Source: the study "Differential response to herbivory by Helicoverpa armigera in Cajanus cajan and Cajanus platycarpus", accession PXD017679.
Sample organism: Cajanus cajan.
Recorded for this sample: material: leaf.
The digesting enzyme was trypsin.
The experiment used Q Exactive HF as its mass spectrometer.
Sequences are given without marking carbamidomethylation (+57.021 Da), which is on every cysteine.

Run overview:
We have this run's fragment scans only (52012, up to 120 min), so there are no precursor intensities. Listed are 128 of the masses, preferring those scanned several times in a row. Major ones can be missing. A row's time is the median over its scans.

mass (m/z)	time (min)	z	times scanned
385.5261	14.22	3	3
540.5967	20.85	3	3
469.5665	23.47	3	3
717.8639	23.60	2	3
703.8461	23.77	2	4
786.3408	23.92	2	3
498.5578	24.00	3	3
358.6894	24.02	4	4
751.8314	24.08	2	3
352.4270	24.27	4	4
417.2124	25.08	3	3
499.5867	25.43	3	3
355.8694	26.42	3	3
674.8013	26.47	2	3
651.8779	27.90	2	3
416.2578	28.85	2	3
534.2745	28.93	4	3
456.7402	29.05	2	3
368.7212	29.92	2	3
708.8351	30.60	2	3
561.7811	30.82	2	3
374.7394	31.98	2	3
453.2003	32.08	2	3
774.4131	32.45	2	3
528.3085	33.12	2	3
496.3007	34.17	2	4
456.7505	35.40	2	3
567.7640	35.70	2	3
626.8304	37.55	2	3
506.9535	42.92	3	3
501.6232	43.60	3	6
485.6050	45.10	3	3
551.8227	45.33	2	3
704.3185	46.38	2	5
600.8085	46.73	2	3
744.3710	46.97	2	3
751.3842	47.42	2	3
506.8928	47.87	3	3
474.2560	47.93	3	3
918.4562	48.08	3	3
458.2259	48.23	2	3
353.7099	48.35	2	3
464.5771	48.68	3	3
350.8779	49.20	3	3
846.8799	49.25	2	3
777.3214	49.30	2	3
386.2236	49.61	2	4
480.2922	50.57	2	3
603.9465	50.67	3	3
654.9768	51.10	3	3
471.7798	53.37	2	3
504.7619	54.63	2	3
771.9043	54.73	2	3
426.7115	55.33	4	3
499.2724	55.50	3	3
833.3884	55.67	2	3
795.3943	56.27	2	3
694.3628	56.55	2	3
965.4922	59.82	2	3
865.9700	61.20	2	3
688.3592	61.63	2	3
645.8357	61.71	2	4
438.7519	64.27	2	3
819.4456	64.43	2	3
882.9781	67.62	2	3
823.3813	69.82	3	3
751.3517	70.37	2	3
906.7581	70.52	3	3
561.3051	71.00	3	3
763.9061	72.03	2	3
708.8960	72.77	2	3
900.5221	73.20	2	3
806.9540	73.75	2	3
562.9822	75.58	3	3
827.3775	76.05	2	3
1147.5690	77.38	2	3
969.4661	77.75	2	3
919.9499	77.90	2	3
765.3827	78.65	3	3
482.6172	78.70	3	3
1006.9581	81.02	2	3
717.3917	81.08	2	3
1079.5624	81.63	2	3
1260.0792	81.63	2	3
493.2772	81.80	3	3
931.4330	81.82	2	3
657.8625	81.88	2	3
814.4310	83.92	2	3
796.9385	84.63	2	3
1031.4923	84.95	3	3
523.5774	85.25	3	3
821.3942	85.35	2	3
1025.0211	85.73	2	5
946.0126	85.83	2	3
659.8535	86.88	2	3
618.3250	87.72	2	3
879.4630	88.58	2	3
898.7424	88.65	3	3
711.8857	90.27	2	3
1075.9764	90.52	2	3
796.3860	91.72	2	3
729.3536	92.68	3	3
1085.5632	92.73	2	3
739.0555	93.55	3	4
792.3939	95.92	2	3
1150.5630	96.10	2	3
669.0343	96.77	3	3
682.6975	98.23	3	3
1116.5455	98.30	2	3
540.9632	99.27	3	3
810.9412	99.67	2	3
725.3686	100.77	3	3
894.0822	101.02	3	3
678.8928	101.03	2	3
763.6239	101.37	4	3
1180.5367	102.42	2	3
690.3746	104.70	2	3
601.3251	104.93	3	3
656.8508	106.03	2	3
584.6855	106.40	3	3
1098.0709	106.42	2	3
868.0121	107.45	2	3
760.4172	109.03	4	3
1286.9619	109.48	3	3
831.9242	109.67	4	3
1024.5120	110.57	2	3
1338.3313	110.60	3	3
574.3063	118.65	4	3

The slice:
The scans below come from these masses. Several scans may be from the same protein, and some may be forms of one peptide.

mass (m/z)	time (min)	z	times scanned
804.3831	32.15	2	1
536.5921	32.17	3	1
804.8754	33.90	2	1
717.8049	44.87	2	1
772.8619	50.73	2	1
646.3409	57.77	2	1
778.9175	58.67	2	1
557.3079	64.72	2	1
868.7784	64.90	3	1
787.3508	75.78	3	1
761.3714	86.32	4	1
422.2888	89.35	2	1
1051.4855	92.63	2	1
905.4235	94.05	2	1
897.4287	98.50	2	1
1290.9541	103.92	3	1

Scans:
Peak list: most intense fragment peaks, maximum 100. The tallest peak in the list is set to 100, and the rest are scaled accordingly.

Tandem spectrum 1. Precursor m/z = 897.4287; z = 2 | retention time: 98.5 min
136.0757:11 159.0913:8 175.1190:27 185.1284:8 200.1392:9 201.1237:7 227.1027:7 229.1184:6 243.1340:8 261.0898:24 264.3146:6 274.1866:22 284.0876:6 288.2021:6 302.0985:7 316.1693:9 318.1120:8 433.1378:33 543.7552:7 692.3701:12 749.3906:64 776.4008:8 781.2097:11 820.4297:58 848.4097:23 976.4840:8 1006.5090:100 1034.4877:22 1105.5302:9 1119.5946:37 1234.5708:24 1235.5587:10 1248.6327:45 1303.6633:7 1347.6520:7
Annotation:
| m/z | ion |
|---|---|
| 136.0757 | immonium Y |
| 159.0913 | immonium W |
| 175.1190 | y1 |
| 201.1237 | int. LS |
| 229.1184 | int. DI |
| 243.1340 | int. IE |
| 261.0898 | b2 |
| 284.0876 | int. EGD-H2O |
| 302.0985 | int. EGD |
| 318.1120 | b3 |
| 433.1378 | b4 |
| 692.3701 | y6 |
| 749.3906 | y7 |
| 820.4297 | y8 |
| 1006.5090 | y9 |
| 1119.5946 | y10 |
| 1248.6327 | y11 |
Suggested sequence: MEGDIEIWAGPLSGYR [0.99]
From: Alpha-galactosidase (KK1_005616, A0A151U120)

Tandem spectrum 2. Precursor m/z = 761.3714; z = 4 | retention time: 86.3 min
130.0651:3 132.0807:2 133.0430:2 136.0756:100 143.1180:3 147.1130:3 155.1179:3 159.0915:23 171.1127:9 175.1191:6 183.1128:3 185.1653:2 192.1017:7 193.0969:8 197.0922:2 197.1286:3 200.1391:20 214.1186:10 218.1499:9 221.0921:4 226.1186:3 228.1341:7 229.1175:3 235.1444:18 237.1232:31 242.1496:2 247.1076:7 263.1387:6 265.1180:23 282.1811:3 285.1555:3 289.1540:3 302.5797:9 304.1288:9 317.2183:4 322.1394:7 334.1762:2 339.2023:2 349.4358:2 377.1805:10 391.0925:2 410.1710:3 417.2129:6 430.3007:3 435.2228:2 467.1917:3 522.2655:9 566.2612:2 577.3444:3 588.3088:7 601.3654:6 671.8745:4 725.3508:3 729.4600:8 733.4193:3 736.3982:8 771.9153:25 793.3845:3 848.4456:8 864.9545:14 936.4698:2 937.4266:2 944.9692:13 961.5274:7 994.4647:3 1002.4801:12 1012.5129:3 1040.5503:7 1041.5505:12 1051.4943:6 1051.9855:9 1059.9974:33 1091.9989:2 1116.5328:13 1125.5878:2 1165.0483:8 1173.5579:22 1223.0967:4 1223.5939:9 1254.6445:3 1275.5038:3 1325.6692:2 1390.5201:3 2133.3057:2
Annotation:
| m/z | ion |
|---|---|
| 133.0430 | immonium C(cam) |
| 136.0756 | immonium Y |
| 143.1180 | a2 |
| 147.1130 | y1 |
| 159.0915 | immonium W |
| 171.1127 | b2 |
| 193.0969 | int. GY-CO |
| 200.1391 | y2-H2O |
| 214.1186 | int. VN |
| 218.1499 | y2 |
| 221.0921 | int. GY |
| 228.1341 | int. NI |
| 229.1175 | int. ID |
| 235.1444 | int. YV-CO |
| 237.1232 | int. YT-CO |
| 247.1076 | int. YT-H2O |
| 263.1387 | int. YV |
| 265.1180 | int. YT |
| 285.1555 | int. GNL |
| 304.1288 | int. GYT-H2O |
| 317.2183 | y3 |
| 322.1394 | int. GYT |
| 334.1762 | b3 |
| 377.1805 | int. YVN |
| 391.0925 | int. DDC |
| 417.2129 | b4-H2O |
| 430.3007 | y4 |
| 435.2228 | b4 |
| 601.3654 | y6 |
| 671.8745 | y12^2 |
| 729.4600 | y7 |
| 736.3982 | y13^2 |
| 771.9153 | y14^2 |
| 793.3845 | b7-H2O |
| 864.9545 | y15^2 |
| 944.9692 | y16^2 |
| 1002.4801 | y17^2 |
| 1051.4943 | y18-NH3^2 |
| 1059.9974 | y18^2 |
| 1116.5328 | y19^2 |
| 1165.0483 | y20-NH3^2 |
| 1173.5579 | y20^2 |
| 1223.0967 | y21^2 |
| 1223.5939 | y21^2 isotope |
Suggested sequence: LGYTYVNIDDCWAELNRDDKGNLVAK [0.99]
From: Alpha-galactosidase (KK1_005616, A0A151U120)

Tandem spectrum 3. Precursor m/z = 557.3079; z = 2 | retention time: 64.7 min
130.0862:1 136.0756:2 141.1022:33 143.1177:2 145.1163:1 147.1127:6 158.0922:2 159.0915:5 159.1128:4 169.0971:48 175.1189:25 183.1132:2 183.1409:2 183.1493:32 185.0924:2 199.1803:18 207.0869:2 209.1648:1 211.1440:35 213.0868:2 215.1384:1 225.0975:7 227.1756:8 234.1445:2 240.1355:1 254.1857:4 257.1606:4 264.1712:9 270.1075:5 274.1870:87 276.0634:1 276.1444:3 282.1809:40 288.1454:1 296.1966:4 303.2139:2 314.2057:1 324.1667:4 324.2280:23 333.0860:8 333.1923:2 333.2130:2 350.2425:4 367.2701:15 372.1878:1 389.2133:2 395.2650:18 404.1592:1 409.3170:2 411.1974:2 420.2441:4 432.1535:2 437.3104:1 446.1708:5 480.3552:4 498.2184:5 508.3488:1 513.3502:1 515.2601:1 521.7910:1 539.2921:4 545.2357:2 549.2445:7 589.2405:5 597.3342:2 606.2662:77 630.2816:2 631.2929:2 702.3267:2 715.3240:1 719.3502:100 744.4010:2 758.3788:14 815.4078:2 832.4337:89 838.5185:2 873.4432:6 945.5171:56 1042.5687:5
Annotation:
| m/z | ion |
|---|---|
| 141.1022 | a2 |
| 158.0922 | y1-NH3 |
| 169.0971 | b2 |
| 175.1189 | y1 |
| 183.1493 | int. PL-CO |
| 199.1803 | int. LL-CO |
| 211.1440 | int. PL |
| 227.1756 | int. LL |
| 254.1857 | a3 |
| 257.1606 | y2-NH3 |
| 264.1712 | b3-H2O |
| 274.1870 | y2 |
| 276.0634 | int. CD |
| 282.1809 | b3 |
| 324.2280 | int. PLL |
| 333.0860 | int. GCD |
| 367.2701 | a4 |
| 372.1878 | y3-NH3 |
| 389.2133 | y3 |
| 395.2650 | b4 |
| 432.1535 | int. GCDV |
| 437.3104 | int. PLLL |
| 446.1708 | int. LGCD |
| 480.3552 | a5 |
| 508.3488 | b5 |
| 521.7910 | y9^2 |
| 549.2445 | y4 |
| 589.2405 | y5-NH3 |
| 606.2662 | y5 |
| 702.3267 | y6-NH3 |
| 719.3502 | y6 |
| 815.4078 | y7-NH3 |
| 832.4337 | y7 |
| 945.5171 | y8 |
| 1042.5687 | y9 |
Suggested sequence: APLLLGCDVR [0.80] / APLIIGCDVR [0.15]
The I/L forms fit the peaks equally well.
From: Alpha-galactosidase (KK1_005616, A0A151U120)

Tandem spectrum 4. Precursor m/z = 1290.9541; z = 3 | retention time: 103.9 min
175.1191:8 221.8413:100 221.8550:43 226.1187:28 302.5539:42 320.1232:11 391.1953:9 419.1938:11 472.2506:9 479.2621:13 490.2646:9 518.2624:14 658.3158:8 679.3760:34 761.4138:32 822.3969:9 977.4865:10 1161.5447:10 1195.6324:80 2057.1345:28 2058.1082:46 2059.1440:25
Annotation: none made
Suggested sequence: unassigned

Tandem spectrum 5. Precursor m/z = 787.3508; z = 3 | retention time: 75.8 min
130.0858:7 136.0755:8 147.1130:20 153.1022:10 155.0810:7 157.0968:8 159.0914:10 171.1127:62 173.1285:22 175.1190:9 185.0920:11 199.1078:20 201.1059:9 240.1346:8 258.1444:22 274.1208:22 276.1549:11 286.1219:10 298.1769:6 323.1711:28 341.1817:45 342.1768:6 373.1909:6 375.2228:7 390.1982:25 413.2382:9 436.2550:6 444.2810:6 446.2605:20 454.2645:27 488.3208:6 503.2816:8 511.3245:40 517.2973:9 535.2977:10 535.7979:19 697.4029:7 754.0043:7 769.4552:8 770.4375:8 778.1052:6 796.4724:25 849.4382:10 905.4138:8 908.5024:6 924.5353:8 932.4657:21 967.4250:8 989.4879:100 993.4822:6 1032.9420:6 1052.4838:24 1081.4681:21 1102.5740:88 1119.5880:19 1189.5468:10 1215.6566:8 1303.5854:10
Annotation:
| m/z | ion |
|---|---|
| 130.0858 | y1-NH3 |
| 147.1130 | y1 |
| 159.0914 | immonium W |
| 171.1127 | a2 |
| 199.1078 | b2 |
| 258.1444 | y2-H2O |
| 276.1549 | y2 |
| 286.1219 | int. PMG |
| 390.1982 | y3 |
| 503.2816 | y4 |
| 905.4138 | y7 |
| 967.4250 | y15^2 |
| 1032.9420 | y16^2 |
| 1052.4838 | y8 |
| 1081.4681 | y17^2 |
| 1189.5468 | y9 |
| 1303.5854 | y10 |
Suggested sequence: TPPMGWNSWNHFNCQINEK [0.99]
From: Alpha-galactosidase (KK1_005616, A0A151U120)
Apparently also in the isolation window: GVTTIIGGGDSVAAVEK (2+, m/z 787.43): b2 157.0968, y3 375.2228, y4 446.2605, y5 517.2973, y10 932.4657, y11 989.4879, y12 1102.5740, y13 1215.6566

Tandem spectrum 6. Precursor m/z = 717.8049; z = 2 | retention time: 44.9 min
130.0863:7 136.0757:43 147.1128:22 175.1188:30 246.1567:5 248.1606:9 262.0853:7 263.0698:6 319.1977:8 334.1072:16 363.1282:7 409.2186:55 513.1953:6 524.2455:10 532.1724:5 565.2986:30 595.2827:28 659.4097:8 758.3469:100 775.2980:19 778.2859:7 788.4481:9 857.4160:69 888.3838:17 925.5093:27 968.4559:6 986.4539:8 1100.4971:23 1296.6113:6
Annotation:
| m/z | ion |
|---|---|
| 136.0757 | immonium Y |
| 175.1188 | y1 |
| 246.1567 | y2 |
| 262.0853 | int. M[+15.9949]N |
| 263.0698 | int. DM[+15.9949] |
| 334.1072 | b3 |
| 409.2186 | y3 |
| 513.1953 | b5-CH4SO |
| 524.2455 | y4 |
| 595.2827 | y5 |
| 758.3469 | y6 |
| 857.4160 | y7 |
| 968.4559 | y8-H2O |
| 986.4539 | y8 |
| 1100.4971 | y9 |
Suggested sequence: ADM[+15.9949]NEVYADYAR picked at isotope +1 [0.99]
From: Alpha-galactosidase (KK1_005616, A0A151U120)

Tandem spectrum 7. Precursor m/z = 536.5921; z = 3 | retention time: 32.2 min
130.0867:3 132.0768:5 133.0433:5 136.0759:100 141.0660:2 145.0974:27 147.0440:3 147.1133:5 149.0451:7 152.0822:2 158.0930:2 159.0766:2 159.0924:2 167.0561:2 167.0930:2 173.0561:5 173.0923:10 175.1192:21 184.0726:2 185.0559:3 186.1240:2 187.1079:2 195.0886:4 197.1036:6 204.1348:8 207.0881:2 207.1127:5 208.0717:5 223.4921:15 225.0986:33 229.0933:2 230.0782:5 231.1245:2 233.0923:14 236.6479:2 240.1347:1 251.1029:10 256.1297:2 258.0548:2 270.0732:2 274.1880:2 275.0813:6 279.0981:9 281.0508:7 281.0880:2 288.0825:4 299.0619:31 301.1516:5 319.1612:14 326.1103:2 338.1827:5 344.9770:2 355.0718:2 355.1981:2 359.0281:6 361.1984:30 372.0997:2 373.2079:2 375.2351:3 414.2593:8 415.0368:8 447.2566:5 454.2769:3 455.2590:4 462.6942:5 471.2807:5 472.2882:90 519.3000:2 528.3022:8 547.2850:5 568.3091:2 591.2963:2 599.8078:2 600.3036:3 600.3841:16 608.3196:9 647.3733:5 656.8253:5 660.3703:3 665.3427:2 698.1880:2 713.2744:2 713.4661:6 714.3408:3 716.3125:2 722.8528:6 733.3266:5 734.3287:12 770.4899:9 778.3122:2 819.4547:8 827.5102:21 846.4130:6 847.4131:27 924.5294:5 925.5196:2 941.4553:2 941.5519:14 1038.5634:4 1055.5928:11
Annotation:
| m/z | ion |
|---|---|
| 133.0433 | immonium C(cam) |
| 136.0759 | immonium Y |
| 158.0930 | y1-NH3 |
| 175.1192 | y1 |
| 229.0933 | int. NN |
| 230.0782 | int. DN |
| 236.6479 | y4^2 |
| 251.1029 | a2 |
| 274.1880 | y2 |
| 275.0813 | int. NC |
| 279.0981 | b2 |
| 375.2351 | y3 |
| 414.2593 | y8^2 |
| 454.2769 | y4-H2O |
| 455.2590 | y4-NH3 |
| 471.2807 | y9^2 |
| 472.2882 | y4 |
| 519.3000 | y10-H2O^2 |
| 528.3022 | y10^2 |
| 599.8078 | y11-NH3^2 |
| 600.3841 | y5 |
| 608.3196 | y11^2 |
| 656.8253 | y12-NH3^2 |
| 665.3427 | y12^2 |
| 713.4661 | y6 |
| 714.3408 | y13-NH3^2 |
| 722.8528 | y13^2 |
| 770.4899 | y7 |
| 827.5102 | y8 |
| 924.5294 | y9-NH3 |
| 941.5519 | y9 |
| 1038.5634 | y10-NH3 |
| 1055.5928 | y10 |
Suggested sequence: YDNCNNGGLKPTVR [0.99]
From: Alpha-galactosidase (KK1_005616, A0A151U120)

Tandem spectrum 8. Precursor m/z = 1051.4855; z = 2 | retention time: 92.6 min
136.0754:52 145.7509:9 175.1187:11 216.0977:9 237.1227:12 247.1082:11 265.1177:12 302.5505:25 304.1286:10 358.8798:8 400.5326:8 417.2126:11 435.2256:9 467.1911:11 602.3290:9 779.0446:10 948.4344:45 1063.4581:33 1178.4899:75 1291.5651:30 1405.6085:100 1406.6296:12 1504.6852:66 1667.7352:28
Annotation:
| m/z | ion |
|---|---|
| 136.0754 | immonium Y |
| 175.1187 | y1 |
| 237.1227 | int. YT-CO |
| 247.1082 | int. YT-H2O |
| 265.1177 | int. YT |
| 417.2126 | b4-H2O |
| 435.2256 | b4 |
| 602.3290 | y5 |
| 948.4344 | y7 |
| 1063.4581 | y8 |
| 1178.4899 | y9 |
| 1291.5651 | y10 |
| 1405.6085 | y11 |
| 1504.6852 | y12 |
| 1667.7352 | y13 |
Suggested sequence: LGYTYVNIDDCWAELNR [0.99]
From: Alpha-galactosidase (KK1_005616, A0A151U120)

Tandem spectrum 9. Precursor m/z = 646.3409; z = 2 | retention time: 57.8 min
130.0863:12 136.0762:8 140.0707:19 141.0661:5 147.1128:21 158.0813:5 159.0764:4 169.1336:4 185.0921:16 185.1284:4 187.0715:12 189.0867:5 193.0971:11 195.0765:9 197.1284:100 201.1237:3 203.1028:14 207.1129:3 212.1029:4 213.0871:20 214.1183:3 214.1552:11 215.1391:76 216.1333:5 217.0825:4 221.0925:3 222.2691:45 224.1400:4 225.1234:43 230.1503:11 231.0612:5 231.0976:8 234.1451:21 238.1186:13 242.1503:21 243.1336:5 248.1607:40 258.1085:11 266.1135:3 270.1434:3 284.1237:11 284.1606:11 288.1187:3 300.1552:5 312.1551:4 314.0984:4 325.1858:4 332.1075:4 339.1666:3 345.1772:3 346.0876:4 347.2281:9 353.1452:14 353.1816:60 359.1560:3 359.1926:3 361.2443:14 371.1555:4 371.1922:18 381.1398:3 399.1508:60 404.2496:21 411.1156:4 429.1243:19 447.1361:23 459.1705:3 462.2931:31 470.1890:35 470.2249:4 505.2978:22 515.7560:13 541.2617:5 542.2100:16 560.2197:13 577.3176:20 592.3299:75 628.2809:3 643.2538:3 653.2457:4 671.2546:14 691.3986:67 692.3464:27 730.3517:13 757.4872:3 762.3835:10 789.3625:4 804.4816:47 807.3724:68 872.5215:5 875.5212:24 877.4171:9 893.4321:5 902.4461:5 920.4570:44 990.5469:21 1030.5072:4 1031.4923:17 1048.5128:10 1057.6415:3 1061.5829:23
Annotation:
| m/z | ion |
|---|---|
| 130.0863 | y1-NH3 |
| 147.1128 | y1 |
| 203.1028 | a2 |
| 213.0871 | b2-H2O |
| 216.1333 | y2-H2O |
| 231.0976 | b2 |
| 234.1451 | y2 |
| 258.1085 | int. ADA |
| 284.1237 | b3-H2O |
| 288.1187 | int. TAD |
| 300.1552 | int. DAL |
| 345.1772 | int. VSTG |
| 347.2281 | y3 |
| 359.1560 | int. TADA |
| 359.1926 | int. STGL |
| 399.1508 | b4-H2O |
| 404.2496 | y4 |
| 470.1890 | b5-H2O |
| 505.2978 | y5 |
| 592.3299 | y6 |
| 691.3986 | y7 |
| 804.4816 | y8 |
| 875.5212 | y9 |
| 990.5469 | y10 |
| 1061.5829 | y11 |
Suggested sequence: ETADALVSTGLSK [0.99]
From: Alpha-galactosidase (KK1_005616, A0A151U120)
Apparently also in the isolation window: ELQIDDDTLTK (2+, m/z 645.83): b2 243.1336, y2 248.1607, y3 361.2443, b3 371.1922, y4 462.2931, y5 577.3176, y6 692.3464, y7 807.3724, y8 920.4570, y9 1048.5128

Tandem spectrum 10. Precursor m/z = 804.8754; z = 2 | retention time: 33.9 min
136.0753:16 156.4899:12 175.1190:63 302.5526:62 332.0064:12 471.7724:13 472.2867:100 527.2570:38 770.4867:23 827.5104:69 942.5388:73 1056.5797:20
Annotation:
| m/z | ion |
|---|---|
| 136.0753 | immonium Y |
| 175.1190 | y1 |
| 472.2867 | y4 |
| 770.4867 | y7 |
| 827.5104 | y8 |
| 1056.5797 | y10 |
Suggested sequence: YDNCDNGGIKPTVR [0.90]
From: Alpha-galactosidase (KK1_005616, A0A151U120) (or a close relative)

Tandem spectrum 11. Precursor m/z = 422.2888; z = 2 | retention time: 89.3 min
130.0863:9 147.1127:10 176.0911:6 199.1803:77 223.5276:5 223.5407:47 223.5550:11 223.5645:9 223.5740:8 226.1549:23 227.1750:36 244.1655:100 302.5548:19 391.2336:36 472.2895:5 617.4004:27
Annotation:
| m/z | ion |
|---|---|
| 130.0863 | y1-NH3 |
| 147.1127 | y1 |
| 199.1803 | a2 |
| 226.1549 | y2-H2O |
| 227.1750 | b2 |
| 244.1655 | y2 |
| 391.2336 | y3 |
| 617.4004 | y5 |
Suggested sequence: LILLFPK [0.98]
From: Calumenin-A (KK1_008210, A0A151U834)

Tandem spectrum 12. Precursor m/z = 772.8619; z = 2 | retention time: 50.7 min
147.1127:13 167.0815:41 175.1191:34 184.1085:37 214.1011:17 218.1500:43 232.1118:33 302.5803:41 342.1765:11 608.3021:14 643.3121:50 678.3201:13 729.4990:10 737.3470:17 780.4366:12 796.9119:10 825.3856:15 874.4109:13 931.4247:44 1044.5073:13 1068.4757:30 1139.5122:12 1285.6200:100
Annotation:
| m/z | ion |
|---|---|
| 147.1127 | y1 |
| 218.1500 | y2 |
| 232.1118 | a2 |
| 608.3021 | y5 |
| 643.3121 | y12^2 |
| 737.3470 | y6 |
| 874.4109 | y7 |
| 931.4247 | y8 |
| 1044.5073 | y9 |
| 1285.6200 | y12 |
Suggested sequence: QMPGSLGHEFQDAK [0.99]
From: Alpha-galactosidase (KK1_005616, A0A151U120)

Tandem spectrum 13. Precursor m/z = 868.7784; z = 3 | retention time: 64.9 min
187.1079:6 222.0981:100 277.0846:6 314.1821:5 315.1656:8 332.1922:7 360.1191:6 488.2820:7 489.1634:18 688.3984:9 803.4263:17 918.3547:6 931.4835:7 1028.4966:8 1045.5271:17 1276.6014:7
Annotation:
| m/z | ion |
|---|---|
| 187.1079 | y2-NH3 |
| 277.0846 | int. M[+15.9949]E |
| 314.1821 | y3-H2O |
| 315.1656 | y3-NH3 |
| 332.1922 | y3 |
| 360.1191 | b3-H2O |
| 488.2820 | y5 |
| 489.1634 | b4-H2O |
| 688.3984 | y7 |
| 803.4263 | y8 |
| 931.4835 | y9 |
| 1028.4966 | y10-NH3 |
| 1045.5271 | y10 |
| 1276.6014 | b11 |
Suggested sequence: ETM[+15.9949]EIVSNKEVIAVNQDSLGVQGK [0.90]
From: Alpha-galactosidase (KK1_005616, A0A151U120)

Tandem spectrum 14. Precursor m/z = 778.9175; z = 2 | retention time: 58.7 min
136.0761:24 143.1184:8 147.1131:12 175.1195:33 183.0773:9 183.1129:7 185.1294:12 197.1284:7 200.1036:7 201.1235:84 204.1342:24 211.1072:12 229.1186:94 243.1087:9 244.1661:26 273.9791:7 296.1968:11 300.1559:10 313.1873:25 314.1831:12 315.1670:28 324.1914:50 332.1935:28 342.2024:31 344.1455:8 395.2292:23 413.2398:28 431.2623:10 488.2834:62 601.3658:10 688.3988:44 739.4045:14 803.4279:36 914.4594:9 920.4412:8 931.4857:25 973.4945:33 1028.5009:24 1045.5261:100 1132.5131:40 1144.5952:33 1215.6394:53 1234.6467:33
Relative to scan 13, the neutral mass is about 1047.49 Da lighter. Recurring here: that scan's y3, y5, y7, y8, y9 and y10.
Annotation:
| m/z | ion |
|---|---|
| 147.1131 | y1 |
| 185.1294 | int. IA |
| 201.1235 | a2 |
| 204.1342 | y2 |
| 211.1072 | b2-H2O |
| 229.1186 | b2 |
| 243.1087 | int. NQ |
| 314.1831 | y3-H2O |
| 315.1670 | y3-NH3 |
| 324.1914 | b3-H2O |
| 332.1935 | y3 |
| 342.2024 | b3 |
| 395.2292 | b4-H2O |
| 413.2398 | b4 |
| 431.2623 | y4 |
| 488.2834 | y5 |
| 601.3658 | y6 |
| 688.3988 | y7 |
| 803.4279 | y8 |
| 914.4594 | y9-NH3 |
| 931.4857 | y9 |
| 1028.5009 | y10-NH3 |
| 1045.5261 | y10 |
| 1144.5952 | y11 |
| 1215.6394 | y12 |
Suggested sequence: EVIAVNQDSLGVQGK [0.99]
From: Alpha-galactosidase (KK1_005616, A0A151U120)

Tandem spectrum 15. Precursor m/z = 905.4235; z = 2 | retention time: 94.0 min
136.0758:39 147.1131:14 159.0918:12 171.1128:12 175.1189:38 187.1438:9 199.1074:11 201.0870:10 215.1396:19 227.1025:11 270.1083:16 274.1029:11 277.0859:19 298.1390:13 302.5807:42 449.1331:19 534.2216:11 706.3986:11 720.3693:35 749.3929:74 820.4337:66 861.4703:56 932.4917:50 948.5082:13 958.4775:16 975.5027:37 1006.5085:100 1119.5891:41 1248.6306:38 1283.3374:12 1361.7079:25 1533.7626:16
Compared with scan 1, this peptide measures about 15.99 Da heavier. The peaks in common include that scan's y1, y7, y8, y9, y10 and y11. Shifted by that mass: that scan's b2 to 277.0859, b4 to 449.1331.
Annotation:
| m/z | ion |
|---|---|
| 136.0758 | immonium Y |
| 159.0918 | immonium W |
| 175.1189 | y1 |
| 270.1083 | b3-CH4SO |
| 277.0859 | b2 |
| 449.1331 | b4 |
| 749.3929 | y7 |
| 820.4337 | y8 |
| 1006.5085 | y9 |
| 1119.5891 | y10 |
| 1248.6306 | y11 |
| 1361.7079 | y12 |
| 1533.7626 | y14 |
Suggested sequence: M[+15.9949]EGDIEIWAGPLSGYR [0.99]
From: Alpha-galactosidase (KK1_005616, A0A151U120)

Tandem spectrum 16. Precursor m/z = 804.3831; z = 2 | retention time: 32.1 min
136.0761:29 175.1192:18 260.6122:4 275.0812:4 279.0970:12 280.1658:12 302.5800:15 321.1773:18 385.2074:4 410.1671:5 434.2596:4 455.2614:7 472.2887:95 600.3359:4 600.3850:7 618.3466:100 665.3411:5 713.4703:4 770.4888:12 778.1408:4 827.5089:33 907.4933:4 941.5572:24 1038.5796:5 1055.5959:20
Same neutral mass as scan 7, at another charge and at about the same time. Shared peaks include scan 7's y4, y5, y6, y7, y8, y9, y10 and y12^2.
Annotation:
| m/z | ion |
|---|---|
| 136.0761 | immonium Y |
| 175.1192 | y1 |
| 275.0812 | int. NC |
| 279.0970 | b2 |
| 455.2614 | y4-NH3 |
| 472.2887 | y4 |
| 600.3850 | y5 |
| 665.3411 | y12^2 |
| 713.4703 | y6 |
| 770.4888 | y7 |
| 827.5089 | y8 |
| 941.5572 | y9 |
| 1038.5796 | y10-NH3 |
| 1055.5959 | y10 |
Suggested sequence: YDNCNNGGLKPTVR [0.99]
From: Alpha-galactosidase (KK1_005616, A0A151U120)

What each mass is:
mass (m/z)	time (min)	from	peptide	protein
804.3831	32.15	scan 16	YDNCNNGGLKPTVR	Alpha-galactosidase (A0A151U120)
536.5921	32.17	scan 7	YDNCNNGGLKPTVR	Alpha-galactosidase (A0A151U120)
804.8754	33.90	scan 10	YDNCDNGGIKPTVR	Alpha-galactosidase (A0A151U120) (or a close relative)
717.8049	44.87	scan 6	ADM[+15.9949]NEVYADYAR picked at isotope +1	Alpha-galactosidase (A0A151U120)
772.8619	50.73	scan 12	QMPGSLGHEFQDAK	Alpha-galactosidase (A0A151U120)
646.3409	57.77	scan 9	ETADALVSTGLSK	Alpha-galactosidase (A0A151U120)
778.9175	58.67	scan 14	EVIAVNQDSLGVQGK	Alpha-galactosidase (A0A151U120)
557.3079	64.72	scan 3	APLLLGCDVR (I or L uncertain)	Alpha-galactosidase (A0A151U120)
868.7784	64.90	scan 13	ETM[+15.9949]EIVSNKEVIAVNQDSLGVQGK	Alpha-galactosidase (A0A151U120)
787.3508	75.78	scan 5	TPPMGWNSWNHFNCQINEK	Alpha-galactosidase (A0A151U120)
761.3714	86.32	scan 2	LGYTYVNIDDCWAELNRDDKGNLVAK	Alpha-galactosidase (A0A151U120)
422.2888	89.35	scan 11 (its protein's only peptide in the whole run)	LILLFPK	Calumenin-A (A0A151U834) (rests on one peptide)
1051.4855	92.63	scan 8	LGYTYVNIDDCWAELNR	Alpha-galactosidase (A0A151U120)
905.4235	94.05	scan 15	M[+15.9949]EGDIEIWAGPLSGYR	Alpha-galactosidase (A0A151U120)
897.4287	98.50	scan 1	MEGDIEIWAGPLSGYR	Alpha-galactosidase (A0A151U120)
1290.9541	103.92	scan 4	unknown	-

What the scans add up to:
- Scans 1, 2, 3, 5, 6, 7, 8, 9, 10, 12, 13, 14, 15 and 16: 12 peptides of Alpha-galactosidase (KK1_005616, A0A151U120). These scans cover residues 52-70, 74-112, 148-161, 173-186, 241-252, 286-295, 300-323 and 327-342 of its 409 residues. 1 of the peptides could also come from a close relative.